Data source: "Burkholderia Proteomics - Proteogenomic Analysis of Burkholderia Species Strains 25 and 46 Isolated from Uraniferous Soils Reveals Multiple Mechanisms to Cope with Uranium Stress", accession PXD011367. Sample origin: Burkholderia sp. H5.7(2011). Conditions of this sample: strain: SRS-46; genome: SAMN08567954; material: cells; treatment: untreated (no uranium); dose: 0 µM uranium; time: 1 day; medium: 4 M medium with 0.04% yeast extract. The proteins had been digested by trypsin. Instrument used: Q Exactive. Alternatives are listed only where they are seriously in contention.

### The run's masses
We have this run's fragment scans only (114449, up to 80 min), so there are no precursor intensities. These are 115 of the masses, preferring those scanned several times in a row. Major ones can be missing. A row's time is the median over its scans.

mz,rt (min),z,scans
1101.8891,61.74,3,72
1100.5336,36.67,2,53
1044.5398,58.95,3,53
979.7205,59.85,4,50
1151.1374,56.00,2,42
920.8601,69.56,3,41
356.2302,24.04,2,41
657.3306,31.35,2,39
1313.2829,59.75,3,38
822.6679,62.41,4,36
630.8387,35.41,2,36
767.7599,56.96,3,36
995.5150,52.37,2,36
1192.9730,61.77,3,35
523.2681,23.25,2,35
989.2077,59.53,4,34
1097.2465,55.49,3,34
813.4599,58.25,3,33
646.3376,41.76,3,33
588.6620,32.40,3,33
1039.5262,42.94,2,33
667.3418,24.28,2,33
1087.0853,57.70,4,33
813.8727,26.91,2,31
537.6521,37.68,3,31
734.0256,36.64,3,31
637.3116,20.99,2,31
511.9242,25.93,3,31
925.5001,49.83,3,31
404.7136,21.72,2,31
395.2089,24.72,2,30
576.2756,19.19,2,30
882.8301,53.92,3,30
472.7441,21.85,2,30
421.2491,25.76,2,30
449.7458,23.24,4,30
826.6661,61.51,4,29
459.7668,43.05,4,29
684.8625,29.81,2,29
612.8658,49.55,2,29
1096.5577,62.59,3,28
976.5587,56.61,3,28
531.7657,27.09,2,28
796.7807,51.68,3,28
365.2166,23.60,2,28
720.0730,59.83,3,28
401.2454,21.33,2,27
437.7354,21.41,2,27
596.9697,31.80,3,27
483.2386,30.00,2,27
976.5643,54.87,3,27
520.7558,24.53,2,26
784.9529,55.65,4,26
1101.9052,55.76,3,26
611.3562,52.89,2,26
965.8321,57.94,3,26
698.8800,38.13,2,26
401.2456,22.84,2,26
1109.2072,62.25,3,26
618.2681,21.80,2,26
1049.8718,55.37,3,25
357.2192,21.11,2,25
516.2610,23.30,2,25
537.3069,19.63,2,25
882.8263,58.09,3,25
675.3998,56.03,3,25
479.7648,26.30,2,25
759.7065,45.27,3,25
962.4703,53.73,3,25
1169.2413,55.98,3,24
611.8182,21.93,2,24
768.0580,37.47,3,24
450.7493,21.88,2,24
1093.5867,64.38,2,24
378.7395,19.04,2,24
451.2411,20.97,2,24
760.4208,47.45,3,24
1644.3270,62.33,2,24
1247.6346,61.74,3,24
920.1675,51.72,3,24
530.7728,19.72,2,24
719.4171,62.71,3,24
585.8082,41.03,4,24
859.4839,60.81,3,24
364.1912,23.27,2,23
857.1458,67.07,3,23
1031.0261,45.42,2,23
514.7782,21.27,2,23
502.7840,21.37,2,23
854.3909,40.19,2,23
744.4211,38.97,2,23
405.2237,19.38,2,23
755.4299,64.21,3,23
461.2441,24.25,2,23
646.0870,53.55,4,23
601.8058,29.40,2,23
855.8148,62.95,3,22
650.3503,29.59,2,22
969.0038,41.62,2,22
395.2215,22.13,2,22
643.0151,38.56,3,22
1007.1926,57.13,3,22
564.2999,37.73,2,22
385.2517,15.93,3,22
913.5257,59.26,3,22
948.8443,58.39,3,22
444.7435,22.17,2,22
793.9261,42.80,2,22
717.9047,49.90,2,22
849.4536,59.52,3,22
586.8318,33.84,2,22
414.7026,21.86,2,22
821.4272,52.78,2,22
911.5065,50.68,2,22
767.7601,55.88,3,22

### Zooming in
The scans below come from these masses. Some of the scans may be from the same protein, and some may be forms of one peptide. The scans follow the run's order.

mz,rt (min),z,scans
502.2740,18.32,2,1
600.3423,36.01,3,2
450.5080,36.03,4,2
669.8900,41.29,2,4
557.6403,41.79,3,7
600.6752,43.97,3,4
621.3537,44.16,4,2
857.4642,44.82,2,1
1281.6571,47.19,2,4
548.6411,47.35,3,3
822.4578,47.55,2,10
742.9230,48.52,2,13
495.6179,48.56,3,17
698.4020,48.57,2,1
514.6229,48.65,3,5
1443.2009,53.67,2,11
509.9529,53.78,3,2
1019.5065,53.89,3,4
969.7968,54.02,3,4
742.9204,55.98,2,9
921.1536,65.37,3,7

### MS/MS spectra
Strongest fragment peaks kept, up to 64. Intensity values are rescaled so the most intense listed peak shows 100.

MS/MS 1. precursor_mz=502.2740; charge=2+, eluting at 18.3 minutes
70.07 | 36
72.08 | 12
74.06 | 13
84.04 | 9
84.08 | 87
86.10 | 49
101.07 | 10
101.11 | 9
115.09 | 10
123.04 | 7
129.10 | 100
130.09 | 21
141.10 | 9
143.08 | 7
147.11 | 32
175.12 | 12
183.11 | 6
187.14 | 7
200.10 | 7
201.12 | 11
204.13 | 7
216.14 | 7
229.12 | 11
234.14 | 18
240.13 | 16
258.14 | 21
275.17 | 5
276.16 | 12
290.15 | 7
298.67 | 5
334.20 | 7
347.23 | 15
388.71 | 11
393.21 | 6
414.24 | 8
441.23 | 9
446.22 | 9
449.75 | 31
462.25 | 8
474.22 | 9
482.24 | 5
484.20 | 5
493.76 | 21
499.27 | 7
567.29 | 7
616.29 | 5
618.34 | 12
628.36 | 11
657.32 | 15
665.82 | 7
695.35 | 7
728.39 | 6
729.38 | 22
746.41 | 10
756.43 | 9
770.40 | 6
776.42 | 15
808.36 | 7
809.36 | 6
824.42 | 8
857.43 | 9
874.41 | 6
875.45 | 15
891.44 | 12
Shortlist:
1) KEQGVDLSK (0.99)
Source protein: Chaperone protein DnaK (dnaK, P42373, Burkholderia cepacia)
Interpreted peaks: immonium V 72.08, immonium E-H2O 84.04, immonium K-NH3 84.08, immonium L/I 86.10, immonium Q 101.07, a1 101.11, y1-H2O 129.10, y1-NH3 130.09, y1 147.11, y2-H2O 216.14, y2 234.14, b2-H2O 240.13, b2 258.14, y3 347.23, y4 462.25, precursor-NH3++ 493.76, y6 618.34, b6 657.32, y7-H2O 728.39, y7-NH3 729.38, y7 746.41, b7 770.40, b8 857.43, y8 875.45

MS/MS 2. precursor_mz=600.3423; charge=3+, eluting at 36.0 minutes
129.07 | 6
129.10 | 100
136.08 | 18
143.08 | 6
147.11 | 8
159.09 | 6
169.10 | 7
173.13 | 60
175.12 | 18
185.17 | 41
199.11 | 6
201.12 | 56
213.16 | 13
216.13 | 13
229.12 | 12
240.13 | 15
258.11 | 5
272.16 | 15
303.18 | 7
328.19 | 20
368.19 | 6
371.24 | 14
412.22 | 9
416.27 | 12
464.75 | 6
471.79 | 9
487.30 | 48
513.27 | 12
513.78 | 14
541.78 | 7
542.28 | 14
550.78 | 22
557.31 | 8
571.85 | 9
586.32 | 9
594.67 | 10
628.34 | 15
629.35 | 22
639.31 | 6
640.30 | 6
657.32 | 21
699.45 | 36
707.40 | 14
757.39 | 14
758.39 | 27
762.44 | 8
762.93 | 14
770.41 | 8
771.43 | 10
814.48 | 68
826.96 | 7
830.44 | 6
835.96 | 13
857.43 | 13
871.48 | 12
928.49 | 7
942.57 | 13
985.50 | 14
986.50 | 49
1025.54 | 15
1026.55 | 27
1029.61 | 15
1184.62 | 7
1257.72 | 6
Compared with scan 1, this peptide measures about 795.47 Da heavier. The peaks in common include that scan's b6, b7 and b8. Moved by the same mass: scan 1's y1 to 942.57 (y8 here), y2 to 1029.61 (y9 here), y4 to 1257.72 (y11 here).
Shortlist:
1) KEQGVDLSKDVLALQR (0.99)
Source protein: Chaperone protein DnaK (dnaK, P42373, Burkholderia cepacia)
Interpreted peaks: y1 175.12, b2-H2O 240.13, y2 303.18, internal VDL 328.19, b3-H2O 368.19, y3 416.27, y8++ 471.79, y4 487.30, b10-H2O++ 541.78, b10++ 550.78, y10++ 571.85, precursor-NH3+++ 594.67, b6-H2O 639.31, b6-NH3 640.30, b6 657.32, y6 699.45, y13++ 707.40, y14-H2O++ 762.44, y14-NH3++ 762.93, b7 770.41, y7 814.48, y15-H2O++ 826.96, y15++ 835.96, b8 857.43, y8 942.57, y9 1029.61, y11 1257.72

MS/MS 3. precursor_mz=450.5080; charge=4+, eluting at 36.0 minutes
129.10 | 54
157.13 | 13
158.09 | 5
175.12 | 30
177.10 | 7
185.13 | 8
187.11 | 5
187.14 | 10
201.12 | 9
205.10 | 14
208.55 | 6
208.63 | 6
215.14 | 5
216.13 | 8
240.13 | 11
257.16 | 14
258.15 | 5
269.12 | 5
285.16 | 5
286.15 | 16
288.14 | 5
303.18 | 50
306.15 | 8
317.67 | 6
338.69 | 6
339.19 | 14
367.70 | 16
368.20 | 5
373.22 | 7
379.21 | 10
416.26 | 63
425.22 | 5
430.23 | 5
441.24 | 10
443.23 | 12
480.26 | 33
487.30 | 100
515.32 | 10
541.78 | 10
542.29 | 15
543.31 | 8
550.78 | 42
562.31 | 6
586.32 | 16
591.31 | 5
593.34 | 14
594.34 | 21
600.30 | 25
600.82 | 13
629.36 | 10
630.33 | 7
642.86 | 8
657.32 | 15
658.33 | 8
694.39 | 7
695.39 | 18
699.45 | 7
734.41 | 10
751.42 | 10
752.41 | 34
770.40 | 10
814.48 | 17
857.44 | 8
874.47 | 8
The same neutral mass as scan 2, at another charge and at about the same time. Recurring here: scan 2's b8, b10++, y1, y2, y3, y4, y6 and y7.
Shortlist:
1) KEQGVDLSKDVLALQR (0.99)
Source protein: Chaperone protein DnaK (dnaK, P42373, Burkholderia cepacia)
Interpreted peaks: internal LA-CO 157.13, y1-NH3 158.09, y1 175.12, internal LA 185.13, internal LS 201.12, y3++ 208.63, internal SK 216.13, b2-H2O 240.13, b2 258.15, internal QGV 285.16, y2-NH3 286.15, y2 303.18, b3-H2O 368.20, y3 416.26, b4-H2O 425.22, internal SKDV 430.23, b4 443.23, y4 487.30, b10-H2O++ 541.78, b10++ 550.78, b11-H2O++ 591.31, y11++ 629.36, b6 657.32, y6 699.45, b7 770.40, y7 814.48, b8 857.44
Looks chimeric with: FGTLTFGR [z=2] - b2 205.10, b3 306.15, y3 379.21, y4 480.26, y5 593.34, y6 694.39, y7 751.42

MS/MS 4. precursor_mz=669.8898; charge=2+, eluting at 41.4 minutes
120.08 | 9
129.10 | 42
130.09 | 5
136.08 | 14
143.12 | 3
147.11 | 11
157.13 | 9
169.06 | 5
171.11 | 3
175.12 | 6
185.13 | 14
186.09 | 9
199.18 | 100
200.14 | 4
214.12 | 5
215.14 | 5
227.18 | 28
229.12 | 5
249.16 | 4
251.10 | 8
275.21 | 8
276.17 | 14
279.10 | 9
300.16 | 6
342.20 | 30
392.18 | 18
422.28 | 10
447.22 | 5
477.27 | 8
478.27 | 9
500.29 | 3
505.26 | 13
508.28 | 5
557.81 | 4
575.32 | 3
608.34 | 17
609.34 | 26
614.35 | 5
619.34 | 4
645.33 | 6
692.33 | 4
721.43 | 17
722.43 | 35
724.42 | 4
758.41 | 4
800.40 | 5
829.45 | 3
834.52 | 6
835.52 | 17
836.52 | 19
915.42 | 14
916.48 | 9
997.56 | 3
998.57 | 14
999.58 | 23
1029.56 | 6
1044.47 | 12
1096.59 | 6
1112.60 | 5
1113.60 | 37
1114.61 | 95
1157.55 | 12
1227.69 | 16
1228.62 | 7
Shortlist:
1) IIDYIIGEFKK (0.50)
2) IIDYLIGEFKK (0.50)
The sequence fits with Ile and with Leu.
Source protein: Chaperone protein DnaK (dnaK, P42373, Burkholderia cepacia)
Interpreted peaks (first sequence): immonium F 120.08, y1-H2O 129.10, y1-NH3 130.09, immonium Y 136.08, y1 147.11, a2 199.18, b2 227.18, y2 275.21, internal IGE 300.16, b3 342.20, internal IDY 392.18, y3 422.28, internal IGEF 447.22, a4 477.27, b4 505.26, y5 608.34, y6 721.43, y7 834.52, y9 1112.60

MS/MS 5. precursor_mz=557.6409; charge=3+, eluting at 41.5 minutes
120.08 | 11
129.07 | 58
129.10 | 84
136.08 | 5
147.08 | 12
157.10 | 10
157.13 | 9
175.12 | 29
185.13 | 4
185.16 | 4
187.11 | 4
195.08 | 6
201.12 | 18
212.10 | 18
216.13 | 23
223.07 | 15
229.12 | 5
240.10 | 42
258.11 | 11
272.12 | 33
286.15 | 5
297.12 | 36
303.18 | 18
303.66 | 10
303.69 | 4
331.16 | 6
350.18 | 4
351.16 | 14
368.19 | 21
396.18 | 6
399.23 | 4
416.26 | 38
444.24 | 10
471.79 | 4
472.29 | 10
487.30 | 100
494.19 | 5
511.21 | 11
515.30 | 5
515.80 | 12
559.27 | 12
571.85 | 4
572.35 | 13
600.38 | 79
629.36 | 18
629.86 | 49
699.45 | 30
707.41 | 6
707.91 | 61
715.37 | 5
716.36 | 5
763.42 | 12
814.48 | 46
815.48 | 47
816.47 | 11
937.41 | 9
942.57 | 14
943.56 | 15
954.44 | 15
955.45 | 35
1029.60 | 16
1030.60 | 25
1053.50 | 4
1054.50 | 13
Relative to scan 3, this peptide measures about 128.10 Da lighter. Shared peaks include scan 3's y1, y2, y3, y4, y6, y7 and y11++.
Shortlist:
1) EQGVDLSKDVLALQR (0.99)
Source protein: Chaperone protein DnaK (dnaK, P42373, Burkholderia cepacia)
Interpreted peaks: internal GV-CO 129.10, internal GV 157.10, internal LA-CO 157.13, y1 175.12, internal LA 185.13, internal LS 201.12, internal SK 216.13, internal DL 229.12, b2-H2O 240.10, b2 258.11, internal GVD 272.12, y2-NH3 286.15, b3-H2O 297.12, y2 303.18, internal SKD 331.16, b4-H2O 396.18, y3-NH3 399.23, y3 416.26, internal DLSK 444.24, y8++ 471.79, y4 487.30, b5-H2O 511.21, y9++ 515.30, y10++ 571.85, y5 600.38, y11++ 629.36, y6 699.45, y13++ 707.41, y7 814.48, y7 isotope 815.48, y8 942.57, y8 isotope 943.56, b9-H2O 954.44, y9 1029.60, b10-NH3 1054.50

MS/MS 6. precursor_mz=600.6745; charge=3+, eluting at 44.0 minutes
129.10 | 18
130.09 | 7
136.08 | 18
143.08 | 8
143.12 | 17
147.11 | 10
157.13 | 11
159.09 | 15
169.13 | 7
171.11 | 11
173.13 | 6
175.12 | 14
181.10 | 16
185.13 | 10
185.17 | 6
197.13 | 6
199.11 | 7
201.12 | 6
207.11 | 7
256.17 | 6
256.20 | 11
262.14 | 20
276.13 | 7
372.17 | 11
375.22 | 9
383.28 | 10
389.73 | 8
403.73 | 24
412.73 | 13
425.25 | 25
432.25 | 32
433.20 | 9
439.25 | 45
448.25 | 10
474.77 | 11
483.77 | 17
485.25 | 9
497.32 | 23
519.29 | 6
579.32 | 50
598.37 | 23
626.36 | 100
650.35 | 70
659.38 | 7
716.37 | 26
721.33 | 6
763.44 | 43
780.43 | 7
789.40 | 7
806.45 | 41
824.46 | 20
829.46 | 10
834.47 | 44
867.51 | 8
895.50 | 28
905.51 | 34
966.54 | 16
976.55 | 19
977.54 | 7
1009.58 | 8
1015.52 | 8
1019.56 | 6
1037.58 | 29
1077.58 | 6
Shortlist:
1) RIINEPTAAALAFGLDK (0.99)
Source protein: Chaperone protein DnaK (dnaK, P42373, Burkholderia cepacia)
Interpreted peaks: y1-H2O 129.10, y1-NH3 130.09, internal AA 143.08, internal GL-CO 143.12, y1 147.11, internal AL-CO 157.13, internal GL 171.11, internal PT-H2O 181.10, internal AL 185.13, internal PT 199.11, internal AAL 256.17, y2 262.14, internal AFG 276.13, y3 375.22, b3 383.28, b7-H2O++ 403.73, b7++ 412.73, y4 432.25, b8-H2O++ 439.25, b8++ 448.25, b9-H2O++ 474.77, b9++ 483.77, b4 497.32, b10++ 519.29, y5 579.32, a5 598.37, b5 626.36, y6 650.35, y7 763.44, b7-H2O 806.45, b7 824.46, y8 834.47, a8 867.51, b8 895.50, y9 905.51, b9 966.54, y10 976.55, a10 1009.58, b10-H2O 1019.56, b10 1037.58

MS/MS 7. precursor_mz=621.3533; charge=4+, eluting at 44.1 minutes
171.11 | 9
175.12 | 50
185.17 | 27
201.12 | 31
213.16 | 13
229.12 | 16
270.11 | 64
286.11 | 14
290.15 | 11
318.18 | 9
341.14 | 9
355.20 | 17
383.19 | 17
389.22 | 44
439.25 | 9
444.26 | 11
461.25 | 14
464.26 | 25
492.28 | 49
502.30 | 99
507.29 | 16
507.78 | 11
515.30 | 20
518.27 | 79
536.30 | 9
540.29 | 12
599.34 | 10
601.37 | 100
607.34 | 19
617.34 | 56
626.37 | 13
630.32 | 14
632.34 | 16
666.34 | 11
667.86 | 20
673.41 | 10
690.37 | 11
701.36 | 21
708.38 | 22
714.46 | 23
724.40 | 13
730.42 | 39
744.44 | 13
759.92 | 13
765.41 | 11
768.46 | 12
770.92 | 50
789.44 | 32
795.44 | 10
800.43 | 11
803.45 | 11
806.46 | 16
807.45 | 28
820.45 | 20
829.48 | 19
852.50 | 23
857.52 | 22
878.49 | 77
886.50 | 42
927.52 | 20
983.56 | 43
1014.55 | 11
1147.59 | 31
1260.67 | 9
Shortlist:
1) IAIKDAGVKVSDIDDVILVGGQTR (0.90)
Source protein: Chaperone protein DnaK (dnaK, P42373, Burkholderia cepacia)
Interpreted peaks: y1 175.12, y4 461.25, y5 518.27, b12++ 599.34, y6 617.34, y7 730.42, b8 768.46, b15++ 770.92, b16++ 820.45

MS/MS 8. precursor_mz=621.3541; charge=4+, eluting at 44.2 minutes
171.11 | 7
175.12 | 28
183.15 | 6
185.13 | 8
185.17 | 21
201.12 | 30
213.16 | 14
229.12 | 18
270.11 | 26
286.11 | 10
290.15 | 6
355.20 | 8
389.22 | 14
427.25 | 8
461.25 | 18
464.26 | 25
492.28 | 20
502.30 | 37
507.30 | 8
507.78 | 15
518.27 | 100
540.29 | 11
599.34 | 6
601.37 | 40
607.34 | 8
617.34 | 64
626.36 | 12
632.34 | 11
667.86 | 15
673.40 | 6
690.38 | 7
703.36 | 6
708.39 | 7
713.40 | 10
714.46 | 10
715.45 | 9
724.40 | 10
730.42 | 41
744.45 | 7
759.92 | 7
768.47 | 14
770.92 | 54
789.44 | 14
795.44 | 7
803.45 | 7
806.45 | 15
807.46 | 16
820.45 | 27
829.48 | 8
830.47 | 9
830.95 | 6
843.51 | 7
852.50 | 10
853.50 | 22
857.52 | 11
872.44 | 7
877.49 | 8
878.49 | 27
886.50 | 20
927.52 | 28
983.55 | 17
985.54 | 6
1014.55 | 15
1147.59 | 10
Same precursor as scan 7 and at about the same time. Shared peaks include scan 7's b12++, b15++, b16++, y1, y4, y5, y6 and y7.
Shortlist:
1) IAIKDAGVKVSDIDDVILVGGQTR (0.90)
Source protein: Chaperone protein DnaK (dnaK, P42373, Burkholderia cepacia)
Interpreted peaks: y1 175.12, b2 185.13, y4 461.25, y5 518.27, b12++ 599.34, y6 617.34, b14++ 713.40, y7 730.42, b8 768.47, b15++ 770.92, b16++ 820.45, y8 843.51

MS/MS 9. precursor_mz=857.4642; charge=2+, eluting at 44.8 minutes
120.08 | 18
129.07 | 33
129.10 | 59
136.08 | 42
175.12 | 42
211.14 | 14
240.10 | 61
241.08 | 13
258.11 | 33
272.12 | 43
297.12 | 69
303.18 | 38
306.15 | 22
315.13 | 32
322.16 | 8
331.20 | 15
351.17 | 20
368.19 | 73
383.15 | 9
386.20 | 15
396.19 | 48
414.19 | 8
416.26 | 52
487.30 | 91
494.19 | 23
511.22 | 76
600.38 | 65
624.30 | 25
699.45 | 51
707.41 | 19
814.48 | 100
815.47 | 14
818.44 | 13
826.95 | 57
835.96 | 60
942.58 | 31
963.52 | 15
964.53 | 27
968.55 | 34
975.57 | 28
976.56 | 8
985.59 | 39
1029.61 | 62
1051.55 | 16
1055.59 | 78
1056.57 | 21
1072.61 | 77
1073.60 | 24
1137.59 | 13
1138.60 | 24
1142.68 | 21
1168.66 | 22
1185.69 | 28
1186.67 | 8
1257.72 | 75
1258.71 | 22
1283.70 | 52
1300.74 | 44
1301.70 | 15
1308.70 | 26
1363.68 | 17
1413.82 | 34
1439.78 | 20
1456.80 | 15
Against scan 5, this peptide measures about 43.01 Da heavier. Shared peaks include scan 5's b2, y1, y2, y3, y4, y5, y6 and y7. Shifted by that mass: that scan's y8 to 985.59, y9 to 1072.61.
Shortlist:
1) EQGVDLSK[+43.0058]DVLALQR (0.90)
Source protein: Chaperone protein DnaK (dnaK, P42373, Burkholderia cepacia)
Interpreted peaks: y1 175.12, b2-H2O 240.10, b2-NH3 241.08, b2 258.11, internal GVD 272.12, b3-H2O 297.12, y2 303.18, b3 315.13, a4 386.20, b4-H2O 396.19, b4 414.19, y3 416.26, y4 487.30, b5-H2O 511.22, y5 600.38, b6-H2O 624.30, y6 699.45, y7 814.48, y8-NH3 968.55, y8 985.59, y9-NH3 1055.59, y9 1072.61, y10-NH3 1168.66, y10 1185.69, y11-NH3 1283.70, y11 1300.74, y13-NH3 1439.78

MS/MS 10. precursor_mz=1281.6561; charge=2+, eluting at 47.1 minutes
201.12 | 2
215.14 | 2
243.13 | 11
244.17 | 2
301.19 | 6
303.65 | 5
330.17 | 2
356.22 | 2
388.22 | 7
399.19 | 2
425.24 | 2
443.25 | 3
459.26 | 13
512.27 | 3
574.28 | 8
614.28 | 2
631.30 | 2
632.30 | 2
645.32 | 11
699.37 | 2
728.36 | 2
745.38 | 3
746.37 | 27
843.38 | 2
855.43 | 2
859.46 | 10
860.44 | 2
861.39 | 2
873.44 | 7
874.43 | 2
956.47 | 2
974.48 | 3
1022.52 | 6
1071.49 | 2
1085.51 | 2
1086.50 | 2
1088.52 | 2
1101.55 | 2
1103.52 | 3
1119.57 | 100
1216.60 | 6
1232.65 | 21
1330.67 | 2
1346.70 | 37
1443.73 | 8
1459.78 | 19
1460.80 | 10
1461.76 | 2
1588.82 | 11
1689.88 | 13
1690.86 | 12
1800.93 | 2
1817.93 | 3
Shortlist:
1) IELSSSQQTEINLPYITADASGPK (0.99)
Source protein: Chaperone protein DnaK (dnaK, P42373, Burkholderia cepacia)
Interpreted peaks: internal LS 201.12, a2 215.14, b2 243.13, y2 244.17, y3 301.19, internal ELS 330.17, b3 356.22, y4 388.22, b4-H2O 425.24, b4 443.25, y5 459.26, b5-H2O 512.27, y6 574.28, y7 645.32, b7-NH3 728.36, b7 745.38, y8 746.37, b8-H2O 855.43, y9 859.46, b8 873.44, b9-H2O 956.47, b9 974.48, y10 1022.52, b10-H2O 1085.51, b10-NH3 1086.50, y11-H2O 1101.55, b10 1103.52, y11 1119.57, b11 1216.60, y12 1232.65, b12 1330.67, y13 1346.70, b13 1443.73, y14 1459.78, y15 1588.82, y16 1689.88, y17-NH3 1800.93, y17 1817.93

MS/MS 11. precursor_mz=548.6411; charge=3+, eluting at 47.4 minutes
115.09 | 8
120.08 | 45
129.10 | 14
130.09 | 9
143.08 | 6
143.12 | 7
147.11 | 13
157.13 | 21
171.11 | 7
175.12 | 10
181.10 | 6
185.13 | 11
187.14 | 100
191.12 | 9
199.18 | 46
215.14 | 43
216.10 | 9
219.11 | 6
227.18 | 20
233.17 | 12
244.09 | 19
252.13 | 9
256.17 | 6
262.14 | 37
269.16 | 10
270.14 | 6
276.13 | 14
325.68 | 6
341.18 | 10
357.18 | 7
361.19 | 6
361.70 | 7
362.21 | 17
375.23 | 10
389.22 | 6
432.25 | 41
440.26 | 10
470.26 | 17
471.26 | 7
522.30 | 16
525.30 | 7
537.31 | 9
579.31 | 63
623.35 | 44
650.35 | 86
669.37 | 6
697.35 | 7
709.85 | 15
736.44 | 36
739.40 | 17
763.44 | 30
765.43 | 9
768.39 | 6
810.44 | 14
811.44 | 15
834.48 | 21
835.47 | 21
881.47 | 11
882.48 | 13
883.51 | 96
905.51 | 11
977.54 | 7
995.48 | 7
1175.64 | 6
Relative to scan 6, the neutral mass is about 156.10 Da lighter. The peaks in common include that scan's y1, y2, y4, y5, y6, y7, y8 and y9. Shifted by that mass: that scan's b3 to 227.18 (b2 here), b5 to 470.26 (b4 here), b8 to 739.40 (b7 here), b9 to 810.44 (b8 here), b10 to 881.47 (b9 here).
Shortlist:
1) IINEPTAAALAFGLDK (0.99)
Source protein: Chaperone protein DnaK (dnaK, P42373, Burkholderia cepacia)
Interpreted peaks: internal AA-CO 115.09, immonium F 120.08, y1-H2O 129.10, y1-NH3 130.09, internal AA 143.08, internal GL-CO 143.12, y1 147.11, internal AL-CO 157.13, internal GL 171.11, internal AL 185.13, internal AF-CO 191.12, a2 199.18, internal NE-CO 216.10, internal AF 219.11, b2 227.18, internal NE 244.09, internal PTA-H2O 252.13, internal AAL 256.17, y2 262.14, internal PTA 270.14, internal AFG 276.13, y6++ 325.68, internal PTAA 341.18, internal INE 357.18, internal LAFG 389.22, y4 432.25, b4 470.26, y5 579.31, y6 650.35, b7 739.40, y7 763.44, b8 810.44, b8 isotope 811.44, y8 834.48, y8 isotope 835.47, b9 881.47, y9 905.51, b10-NH3 977.54

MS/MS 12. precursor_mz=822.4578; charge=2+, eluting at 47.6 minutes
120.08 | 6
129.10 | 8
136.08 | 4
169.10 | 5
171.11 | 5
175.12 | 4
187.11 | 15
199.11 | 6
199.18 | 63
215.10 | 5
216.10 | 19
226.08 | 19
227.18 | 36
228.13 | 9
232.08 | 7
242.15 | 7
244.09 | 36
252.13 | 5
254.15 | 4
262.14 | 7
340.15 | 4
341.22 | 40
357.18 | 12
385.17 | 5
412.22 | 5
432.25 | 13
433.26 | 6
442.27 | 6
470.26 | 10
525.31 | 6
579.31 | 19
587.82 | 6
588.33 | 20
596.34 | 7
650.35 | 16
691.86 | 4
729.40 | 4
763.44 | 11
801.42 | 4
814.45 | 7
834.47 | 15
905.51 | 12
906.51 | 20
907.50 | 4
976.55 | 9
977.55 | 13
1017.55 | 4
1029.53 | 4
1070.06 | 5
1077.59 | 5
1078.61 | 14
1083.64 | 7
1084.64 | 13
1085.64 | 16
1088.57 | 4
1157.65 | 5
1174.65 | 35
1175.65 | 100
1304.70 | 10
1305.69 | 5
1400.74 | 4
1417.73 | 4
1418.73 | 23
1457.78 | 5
Same neutral mass as scan 11, at another charge and at about the same time. Recurring here: that scan's b4, y2, y4, y5, y6, y7, y8 and y9.
Shortlist:
1) IINEPTAAALAFGLDK (0.99)
Source protein: Chaperone protein DnaK (dnaK, P42373, Burkholderia cepacia)
Interpreted peaks: immonium F 120.08, y1-H2O 129.10, a2 199.18, b2 227.18, y2 262.14, b3 341.22, internal INE 357.18, internal PTAAA 412.22, y4 432.25, a4 442.27, b4 470.26, internal PTAAAL 525.31, y5 579.31, y12++ 587.82, y6 650.35, y7 763.44, y8 834.47, y9 905.51, y10 976.55, y11 1077.59, y12 1174.65, y14 1417.73

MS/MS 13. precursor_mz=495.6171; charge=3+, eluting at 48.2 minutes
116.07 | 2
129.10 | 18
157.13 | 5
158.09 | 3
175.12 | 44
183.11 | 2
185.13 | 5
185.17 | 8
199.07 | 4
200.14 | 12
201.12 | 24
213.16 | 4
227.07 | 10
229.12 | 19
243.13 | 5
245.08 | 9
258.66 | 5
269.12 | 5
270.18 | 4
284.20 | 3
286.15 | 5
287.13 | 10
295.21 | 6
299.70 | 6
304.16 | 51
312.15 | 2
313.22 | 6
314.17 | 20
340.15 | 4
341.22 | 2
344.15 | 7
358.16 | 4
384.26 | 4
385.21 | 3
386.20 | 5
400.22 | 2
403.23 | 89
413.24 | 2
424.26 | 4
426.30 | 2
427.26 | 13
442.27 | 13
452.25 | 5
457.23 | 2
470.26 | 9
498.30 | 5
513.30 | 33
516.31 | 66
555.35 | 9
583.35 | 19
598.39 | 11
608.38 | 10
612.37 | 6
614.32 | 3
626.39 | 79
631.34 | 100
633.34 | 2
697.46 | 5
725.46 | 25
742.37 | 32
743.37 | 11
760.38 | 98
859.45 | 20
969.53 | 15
Shortlist:
1) AKLEALVEDLVER (0.99)
Source protein: Chaperone protein DnaK (dnaK, P42373, Burkholderia cepacia)
Interpreted peaks: internal AL-CO 157.13, y1-NH3 158.09, y1 175.12, b2-NH3 183.11, internal AL 185.13, internal LV-CO 185.17, b2 200.14, internal VE-CO 201.12, internal LV 213.16, internal ED-H2O 227.07, internal VE 229.12, internal LE 243.13, internal ED 245.08, y4++ 258.66, internal ALV 284.20, y2-H2O 286.15, y2-NH3 287.13, b3-H2O 295.21, y2 304.16, b3 313.22, internal LEA 314.17, internal EDL-H2O 340.15, internal VED 344.15, internal EDL 358.16, y3-NH3 386.20, y3 403.23, internal EALV 413.24, b4-H2O 424.26, internal LEAL 427.26, b4 442.27, internal LVED 457.23, b5 513.30, y4 516.31, a6 598.39, b6-H2O 608.38, y5-NH3 614.32, b6 626.39, y5 631.34, a7 697.46, b7 725.46, y6-H2O 742.37, y6 760.38, y7 859.45, b9 969.53

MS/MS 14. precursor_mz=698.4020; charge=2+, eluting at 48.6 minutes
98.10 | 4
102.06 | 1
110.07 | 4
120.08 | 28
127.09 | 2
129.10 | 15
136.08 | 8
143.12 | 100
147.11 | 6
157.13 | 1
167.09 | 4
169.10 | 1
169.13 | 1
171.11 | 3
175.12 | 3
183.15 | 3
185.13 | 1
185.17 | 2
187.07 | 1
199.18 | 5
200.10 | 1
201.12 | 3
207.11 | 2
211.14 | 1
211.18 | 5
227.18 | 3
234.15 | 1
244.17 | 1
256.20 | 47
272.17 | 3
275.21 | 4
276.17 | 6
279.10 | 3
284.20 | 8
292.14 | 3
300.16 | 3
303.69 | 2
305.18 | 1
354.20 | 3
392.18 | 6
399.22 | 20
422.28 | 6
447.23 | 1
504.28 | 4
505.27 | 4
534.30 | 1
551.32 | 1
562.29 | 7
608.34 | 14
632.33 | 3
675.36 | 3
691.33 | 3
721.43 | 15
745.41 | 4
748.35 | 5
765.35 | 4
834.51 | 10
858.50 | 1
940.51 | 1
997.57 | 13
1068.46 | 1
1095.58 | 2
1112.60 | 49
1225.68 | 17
Shortlist:
1) [+57.0215]-IIDYIIGEFKK (0.70)
2) [+57.0215]-IIDYLIGEFKK (0.20)
The sequence fits with Ile and with Leu.
Source protein: Chaperone protein DnaK (dnaK, P42373, Burkholderia cepacia)
Interpreted peaks (first sequence): immonium E 102.06, immonium F 120.08, y1-H2O 129.10, immonium Y 136.08, a1 143.12, y1 147.11, b1 171.11, internal GE 187.07, internal II-CO 199.18, internal II 227.18, a2 256.20, y2 275.21, internal FK 276.17, internal DY 279.10, b2 284.20, internal IGE 300.16, internal IDY 392.18, b3 399.22, y3 422.28, internal IGEF 447.23, internal IDYI 505.27, y4-NH3 534.30, y4 551.32, b4 562.29, y5 608.34, y6 721.43, y7 834.51, y8 997.57, y9-NH3 1095.58, y9 1112.60, y10 1225.68

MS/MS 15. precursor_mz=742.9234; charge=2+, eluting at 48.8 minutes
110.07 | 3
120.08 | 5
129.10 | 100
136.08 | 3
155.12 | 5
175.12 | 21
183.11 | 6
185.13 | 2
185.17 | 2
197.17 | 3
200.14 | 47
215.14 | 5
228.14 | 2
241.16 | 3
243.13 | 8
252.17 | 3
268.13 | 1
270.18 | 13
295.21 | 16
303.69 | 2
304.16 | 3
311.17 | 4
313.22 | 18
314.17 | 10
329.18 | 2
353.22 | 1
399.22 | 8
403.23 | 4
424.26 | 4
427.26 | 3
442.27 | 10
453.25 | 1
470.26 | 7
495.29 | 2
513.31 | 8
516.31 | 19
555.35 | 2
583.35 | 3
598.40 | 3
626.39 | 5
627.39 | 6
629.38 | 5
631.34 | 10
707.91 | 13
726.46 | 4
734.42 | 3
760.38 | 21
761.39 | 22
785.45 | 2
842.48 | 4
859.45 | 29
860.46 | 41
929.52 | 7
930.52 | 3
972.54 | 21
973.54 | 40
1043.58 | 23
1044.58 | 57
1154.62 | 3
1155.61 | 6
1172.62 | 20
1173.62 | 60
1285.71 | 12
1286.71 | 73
Same neutral mass as scan 13, at another charge. Shared peaks include that scan's b6, y1, y2, y3, y4, y5, y6 and y7.
Shortlist:
1) AKLEALVEDLVER (0.99)
Source protein: Chaperone protein DnaK (dnaK, P42373, Burkholderia cepacia)
Interpreted peaks: y1 175.12, b2-NH3 183.11, b2 200.14, b3-H2O 295.21, y2 304.16, b3 313.22, internal LEA 314.17, y3 403.23, b4-H2O 424.26, internal LEAL 427.26, b4 442.27, b5-H2O 495.29, b5 513.31, y4 516.31, a6 598.40, b6 626.39, y5 631.34, y6 760.38, y7 859.45, y8 972.54, y9 1043.58, y10-H2O 1154.62, y10 1172.62, y11 1285.71

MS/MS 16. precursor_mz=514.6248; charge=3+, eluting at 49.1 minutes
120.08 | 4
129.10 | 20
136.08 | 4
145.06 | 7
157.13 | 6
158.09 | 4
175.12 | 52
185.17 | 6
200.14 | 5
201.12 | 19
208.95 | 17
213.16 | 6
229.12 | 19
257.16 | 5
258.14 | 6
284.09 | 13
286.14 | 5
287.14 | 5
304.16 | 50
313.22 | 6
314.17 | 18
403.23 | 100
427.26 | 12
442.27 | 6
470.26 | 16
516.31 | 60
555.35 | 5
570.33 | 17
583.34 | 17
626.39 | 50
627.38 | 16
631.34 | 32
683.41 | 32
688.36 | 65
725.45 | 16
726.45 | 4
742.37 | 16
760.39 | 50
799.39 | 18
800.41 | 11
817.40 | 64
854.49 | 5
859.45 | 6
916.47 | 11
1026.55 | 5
Relative to scan 15, this peptide measures about 57.02 Da heavier. The peaks in common include that scan's b2, b3, b4, b6, y1, y2, y3 and y4. Shifted by that mass: that scan's y5 to 688.36, y6 to 817.40, y7 to 916.47.
Shortlist:
1) AKLEALVED[+57.0215]LVER (0.65)
2) AKLEALVE[+57.0215]DLVER (0.05)
These differ only in where the modification sits.
Source protein: Chaperone protein DnaK (dnaK, P42373, Burkholderia cepacia), if the peptide is right
Interpreted peaks (first sequence): y1-NH3 158.09, y1 175.12, internal LV-CO 185.17, b2 200.14, internal VE-CO 201.12, internal LV 213.16, internal VE 229.12, b5++ 257.16, y2-NH3 287.14, y2 304.16, b3 313.22, internal LEA 314.17, y3 403.23, internal LEAL 427.26, b4 442.27, y4 516.31, b10++ 570.33, b6 626.39, y5 688.36, b7 725.45, y6-H2O 799.39, y6 817.40, b8 854.49, y7 916.47, b9 1026.55

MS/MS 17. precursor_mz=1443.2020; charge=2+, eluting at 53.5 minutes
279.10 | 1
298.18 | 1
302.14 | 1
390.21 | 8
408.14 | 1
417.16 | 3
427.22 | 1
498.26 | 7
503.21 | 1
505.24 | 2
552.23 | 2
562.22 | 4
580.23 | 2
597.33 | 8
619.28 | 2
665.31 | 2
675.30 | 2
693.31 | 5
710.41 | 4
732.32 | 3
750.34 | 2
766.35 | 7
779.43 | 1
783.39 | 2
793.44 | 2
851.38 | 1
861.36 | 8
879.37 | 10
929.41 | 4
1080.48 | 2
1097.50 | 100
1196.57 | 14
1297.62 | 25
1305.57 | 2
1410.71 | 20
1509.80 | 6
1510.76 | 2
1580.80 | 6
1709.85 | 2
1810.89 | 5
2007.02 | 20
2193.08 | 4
Shortlist:
1) TAEDYLGEPVTEAVITVPAYFNDSQR (0.99)
Source protein: Chaperone protein DnaK (dnaK, P42373, Burkholderia cepacia)
Interpreted peaks: internal DY 279.10, internal PVT 298.18, b3 302.14, y3 390.21, b4 417.16, internal EPVT 427.22, internal PVTEA 498.26, y4 505.24, a5 552.23, b5-H2O 562.22, b5 580.23, internal PVTEAV 597.33, y5 619.28, b6-H2O 675.30, b6 693.31, b7-H2O 732.32, b7 750.34, y6 766.35, a8 851.38, b8-H2O 861.36, b8 879.37, y7 929.41, y9-NH3 1080.48, y9 1097.50, y10 1196.57, y11 1297.62, y12 1410.71, y14 1580.80, y15 1709.85, y16 1810.89, y18 2007.02, y20 2193.08

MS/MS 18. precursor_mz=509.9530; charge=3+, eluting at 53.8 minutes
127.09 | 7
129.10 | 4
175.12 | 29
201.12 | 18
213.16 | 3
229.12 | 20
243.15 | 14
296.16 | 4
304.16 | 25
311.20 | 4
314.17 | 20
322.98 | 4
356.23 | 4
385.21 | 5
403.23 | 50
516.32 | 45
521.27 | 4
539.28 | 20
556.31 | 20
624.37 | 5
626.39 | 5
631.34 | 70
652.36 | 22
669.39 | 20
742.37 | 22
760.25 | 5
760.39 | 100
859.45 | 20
Relative to scan 15, the neutral mass is about 43.00 Da heavier. Shared peaks include that scan's y1, y2, y3, y4, y5, y6 and y7. Moved by the same mass: scan 15's b2 to 243.15, b3 to 356.23, b5 to 556.31, b6 to 669.39.
Shortlist:
1) AK[+43.0058]LEALVEDLVER (0.80)
2) [+43.0058]-AKLEALVEDLVER (0.10)
These differ only in where the modification sits.
Source protein: Chaperone protein DnaK (dnaK, P42373, Burkholderia cepacia)
Interpreted peaks (first sequence): y1 175.12, internal VE-CO 201.12, internal LV 213.16, internal VE 229.12, b2 243.15, internal LEA-H2O 296.16, y2 304.16, internal LEA 314.17, b3 356.23, y3 403.23, y4 516.32, b5-NH3 539.28, b5 556.31, y5 631.34, b6-NH3 652.36, b6 669.39, y6-H2O 742.37, y6 760.39, y7 859.45

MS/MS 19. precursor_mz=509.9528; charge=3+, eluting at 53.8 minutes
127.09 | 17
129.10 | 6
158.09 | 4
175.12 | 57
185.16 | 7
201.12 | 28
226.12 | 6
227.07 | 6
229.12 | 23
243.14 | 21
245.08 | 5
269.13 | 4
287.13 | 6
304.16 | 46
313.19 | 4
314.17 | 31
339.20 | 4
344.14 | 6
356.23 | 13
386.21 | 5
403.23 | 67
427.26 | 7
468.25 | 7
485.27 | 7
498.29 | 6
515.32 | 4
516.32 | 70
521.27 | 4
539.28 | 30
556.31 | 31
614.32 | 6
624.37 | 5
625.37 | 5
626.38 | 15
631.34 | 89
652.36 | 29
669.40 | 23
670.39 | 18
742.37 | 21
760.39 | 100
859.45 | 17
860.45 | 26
Compared with scan 15, this peptide measures about 43.00 Da heavier. The peaks in common include that scan's y1, y2, y3, y4, y5, y6 and y7. Shifted by that mass: that scan's b2 to 243.14, b3 to 356.23, b4 to 485.27, b5 to 556.31, b6 to 669.40.
Shortlist:
1) [+43.0058]-AKLEALVEDLVER (0.50)
2) AK[+43.0058]LEALVEDLVER (0.35)
These differ only in where the modification sits.
Source protein: Chaperone protein DnaK (dnaK, P42373, Burkholderia cepacia)
Interpreted peaks (first sequence): y1-NH3 158.09, y1 175.12, internal VE-CO 201.12, b2-NH3 226.12, internal ED-H2O 227.07, internal VE 229.12, b2 243.14, internal ED 245.08, y2-NH3 287.13, y2 304.16, internal LEA 314.17, b3-NH3 339.20, b3 356.23, y3-NH3 386.21, y3 403.23, internal LEAL 427.26, b4-NH3 468.25, b4 485.27, y4 516.32, b5-NH3 539.28, b5 556.31, y5-NH3 614.32, y5 631.34, b6-NH3 652.36, b6 669.40, y6-H2O 742.37, y6 760.39, y7 859.45

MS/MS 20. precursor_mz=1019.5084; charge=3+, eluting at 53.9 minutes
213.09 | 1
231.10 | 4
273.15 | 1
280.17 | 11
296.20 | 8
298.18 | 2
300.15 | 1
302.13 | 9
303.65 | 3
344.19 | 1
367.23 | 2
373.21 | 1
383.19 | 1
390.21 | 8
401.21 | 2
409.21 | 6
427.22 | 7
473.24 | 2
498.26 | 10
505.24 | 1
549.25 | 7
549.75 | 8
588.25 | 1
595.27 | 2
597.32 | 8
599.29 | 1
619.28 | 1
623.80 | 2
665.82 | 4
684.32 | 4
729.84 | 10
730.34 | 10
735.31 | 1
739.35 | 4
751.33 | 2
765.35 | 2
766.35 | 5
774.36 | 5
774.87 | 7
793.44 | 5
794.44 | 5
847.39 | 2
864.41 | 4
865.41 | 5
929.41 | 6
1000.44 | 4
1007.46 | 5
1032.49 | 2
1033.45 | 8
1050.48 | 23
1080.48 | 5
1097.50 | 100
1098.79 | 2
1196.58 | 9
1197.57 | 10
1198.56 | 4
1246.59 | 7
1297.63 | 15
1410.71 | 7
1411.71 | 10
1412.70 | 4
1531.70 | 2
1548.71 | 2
Compared with scan 17, the neutral mass is about 171.11 Da heavier. Shared peaks include scan 17's y4, y5, y6, y7, y9, y10, y11 and y12. Moved by the same mass: that scan's b3 to 473.24 (b4 here), b5 to 751.33 (b6 here), b6 to 864.41 (b7 here), b8 to 1050.48 (b9 here).
Shortlist:
1) K[+43.0058]TAEDYLGEPVTEAVITVPAYFNDSQR (0.60)
2) [+43.0058]-KTAEDYLGEPVTEAVITVPAYFNDSQR (0.30)
These differ only in where the modification sits.
Source protein: Chaperone protein DnaK (dnaK, P42373, Burkholderia cepacia)
Interpreted peaks (first sequence): internal TE-H2O 213.09, internal TE 231.10, b2 273.15, internal PVT-H2O 280.17, internal PVT 298.18, internal LGE 300.15, internal TAE 302.13, b3 344.19, internal GEPV 383.19, y3 390.21, internal EPVT 427.22, b4 473.24, internal PVTEA 498.26, y4 505.24, y9++ 549.25, y9++ isotope 549.75, b5 588.25, internal PVTEAV 597.32, y5 619.28, b11++ 623.80, b12-NH3++ 665.82, b13-H2O++ 729.84, b13-NH3++ 730.34, b6 751.33, b14-H2O++ 765.35, y6 766.35, b14++ 774.36, b14++ isotope 774.87, b7-NH3 847.39, b7 864.41, b7 isotope 865.41, y7 929.41, y8 1000.44, b9-NH3 1033.45, b9 1050.48, y9-NH3 1080.48, y9 1097.50, y10 1196.58, y10 isotope 1197.57, b11 1246.59, y11 1297.63, y12 1410.71, y12 isotope 1411.71

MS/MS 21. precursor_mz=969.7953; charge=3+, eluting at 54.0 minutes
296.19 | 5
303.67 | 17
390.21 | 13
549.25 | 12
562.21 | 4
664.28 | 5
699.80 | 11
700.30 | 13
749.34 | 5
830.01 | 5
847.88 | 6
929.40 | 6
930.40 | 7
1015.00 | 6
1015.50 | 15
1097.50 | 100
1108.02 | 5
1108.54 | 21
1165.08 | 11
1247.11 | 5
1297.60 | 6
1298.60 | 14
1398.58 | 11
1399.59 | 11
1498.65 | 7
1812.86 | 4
Shortlist:
1) TAEDYLGEPVTEAVITVPAYFNDSQR + a sodium ion in place of a proton (+21.982 Da) (site open) (0.40)
Source protein: Chaperone protein DnaK (dnaK, P42373, Burkholderia cepacia), if the peptide is right
Interpreted peaks: y3 390.21, y9++ 549.25, b5-H2O 562.21, y7 929.40, b10 1097.50, y20++ 1108.02, y11 1297.60, b13 1398.58, b13 isotope 1399.59

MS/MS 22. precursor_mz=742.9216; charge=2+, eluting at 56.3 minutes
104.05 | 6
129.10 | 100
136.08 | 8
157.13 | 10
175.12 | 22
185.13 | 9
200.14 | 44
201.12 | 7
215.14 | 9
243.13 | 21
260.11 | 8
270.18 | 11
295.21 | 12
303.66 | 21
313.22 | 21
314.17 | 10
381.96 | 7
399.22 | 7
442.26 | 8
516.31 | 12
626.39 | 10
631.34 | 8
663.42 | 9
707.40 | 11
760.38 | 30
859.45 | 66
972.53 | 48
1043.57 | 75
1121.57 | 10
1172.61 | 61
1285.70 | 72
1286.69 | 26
The same neutral mass as scan 13, in a different charge state, but 8 min later. Recurring here: scan 13's b3, b4, b6, y1, y4, y5, y6 and y7.
Shortlist:
1) AKLEALVEDLVER (0.99)
Source protein: Chaperone protein DnaK (dnaK, P42373, Burkholderia cepacia)
Interpreted peaks: internal AL-CO 157.13, y1 175.12, internal AL 185.13, b2 200.14, internal LE-CO 215.14, internal LE 243.13, b3-H2O 295.21, b3 313.22, internal LEA 314.17, b4 442.26, y4 516.31, b6 626.39, y5 631.34, y12++ 707.40, y6 760.38, y7 859.45, y8 972.53, y9 1043.57, y10 1172.61, y11 1285.70

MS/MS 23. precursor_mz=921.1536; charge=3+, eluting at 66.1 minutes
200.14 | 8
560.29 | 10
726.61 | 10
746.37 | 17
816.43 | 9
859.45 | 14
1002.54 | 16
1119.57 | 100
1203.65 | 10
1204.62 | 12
Against scan 10, this peptide measures about 199.14 Da heavier. The peaks in common include that scan's y8, y9 and y11.
Shortlist:
1) AKIELSSSQQTEINLPYITADASGPK (0.60)
Source protein: Chaperone protein DnaK (dnaK, P42373, Burkholderia cepacia), if the peptide is right
Interpreted peaks: b2 200.14, y11++ 560.29, y8 746.37, b8 816.43, y9 859.45, y11 1119.57

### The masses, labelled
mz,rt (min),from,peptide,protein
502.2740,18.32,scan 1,KEQGVDLSK,dnaK
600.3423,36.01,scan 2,KEQGVDLSKDVLALQR,dnaK
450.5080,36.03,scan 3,KEQGVDLSKDVLALQR,dnaK
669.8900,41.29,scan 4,IIDYIIGEFKK (I or L uncertain),dnaK
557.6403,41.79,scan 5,EQGVDLSKDVLALQR,dnaK
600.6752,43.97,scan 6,RIINEPTAAALAFGLDK,dnaK
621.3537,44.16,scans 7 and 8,IAIKDAGVKVSDIDDVILVGGQTR,dnaK
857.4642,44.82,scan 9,EQGVDLSK[+43.0058]DVLALQR,dnaK
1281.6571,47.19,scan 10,IELSSSQQTEINLPYITADASGPK,dnaK
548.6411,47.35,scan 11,IINEPTAAALAFGLDK,dnaK
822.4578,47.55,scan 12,IINEPTAAALAFGLDK,dnaK
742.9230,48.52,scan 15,AKLEALVEDLVER,dnaK
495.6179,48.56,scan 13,AKLEALVEDLVER,dnaK
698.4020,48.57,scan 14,[+57.0215]-IIDYIIGEFKK (I or L uncertain),dnaK
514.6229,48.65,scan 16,AKLEALVED[+57.0215]LVER (uncertain),"dnaK, if the peptide is right"
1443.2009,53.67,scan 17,TAEDYLGEPVTEAVITVPAYFNDSQR,dnaK
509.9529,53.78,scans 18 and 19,AK[+43.0058]LEALVEDLVER (site uncertain),dnaK
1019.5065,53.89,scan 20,K[+43.0058]TAEDYLGEPVTEAVITVPAYFNDSQR (site uncertain),dnaK
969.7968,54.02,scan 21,"TAEDYLGEPVTEAVITVPAYFNDSQR, carrying a sodium ion in place of a proton (+21.982 Da) at an undetermined site (only a guess)","dnaK, if the peptide is right"
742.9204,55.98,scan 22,AKLEALVEDLVER,dnaK
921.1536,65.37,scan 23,AKIELSSSQQTEINLPYITADASGPK (uncertain),"dnaK, if the peptide is right"

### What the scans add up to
- Scans 1, 2, 3, 4, 5, 6, 7, 8, 9, 10, 11, 12, 13, 14, 15, 17, 18, 19, 20 and 22: 11 peptides of Chaperone protein DnaK (dnaK, P42373, Burkholderia cepacia). These scans cover residues 126-152, 168-184, 238-263, 273-296, 305-317 and 324-347 of its 650 residues. Scans 16, 21 and 23 may belong here too.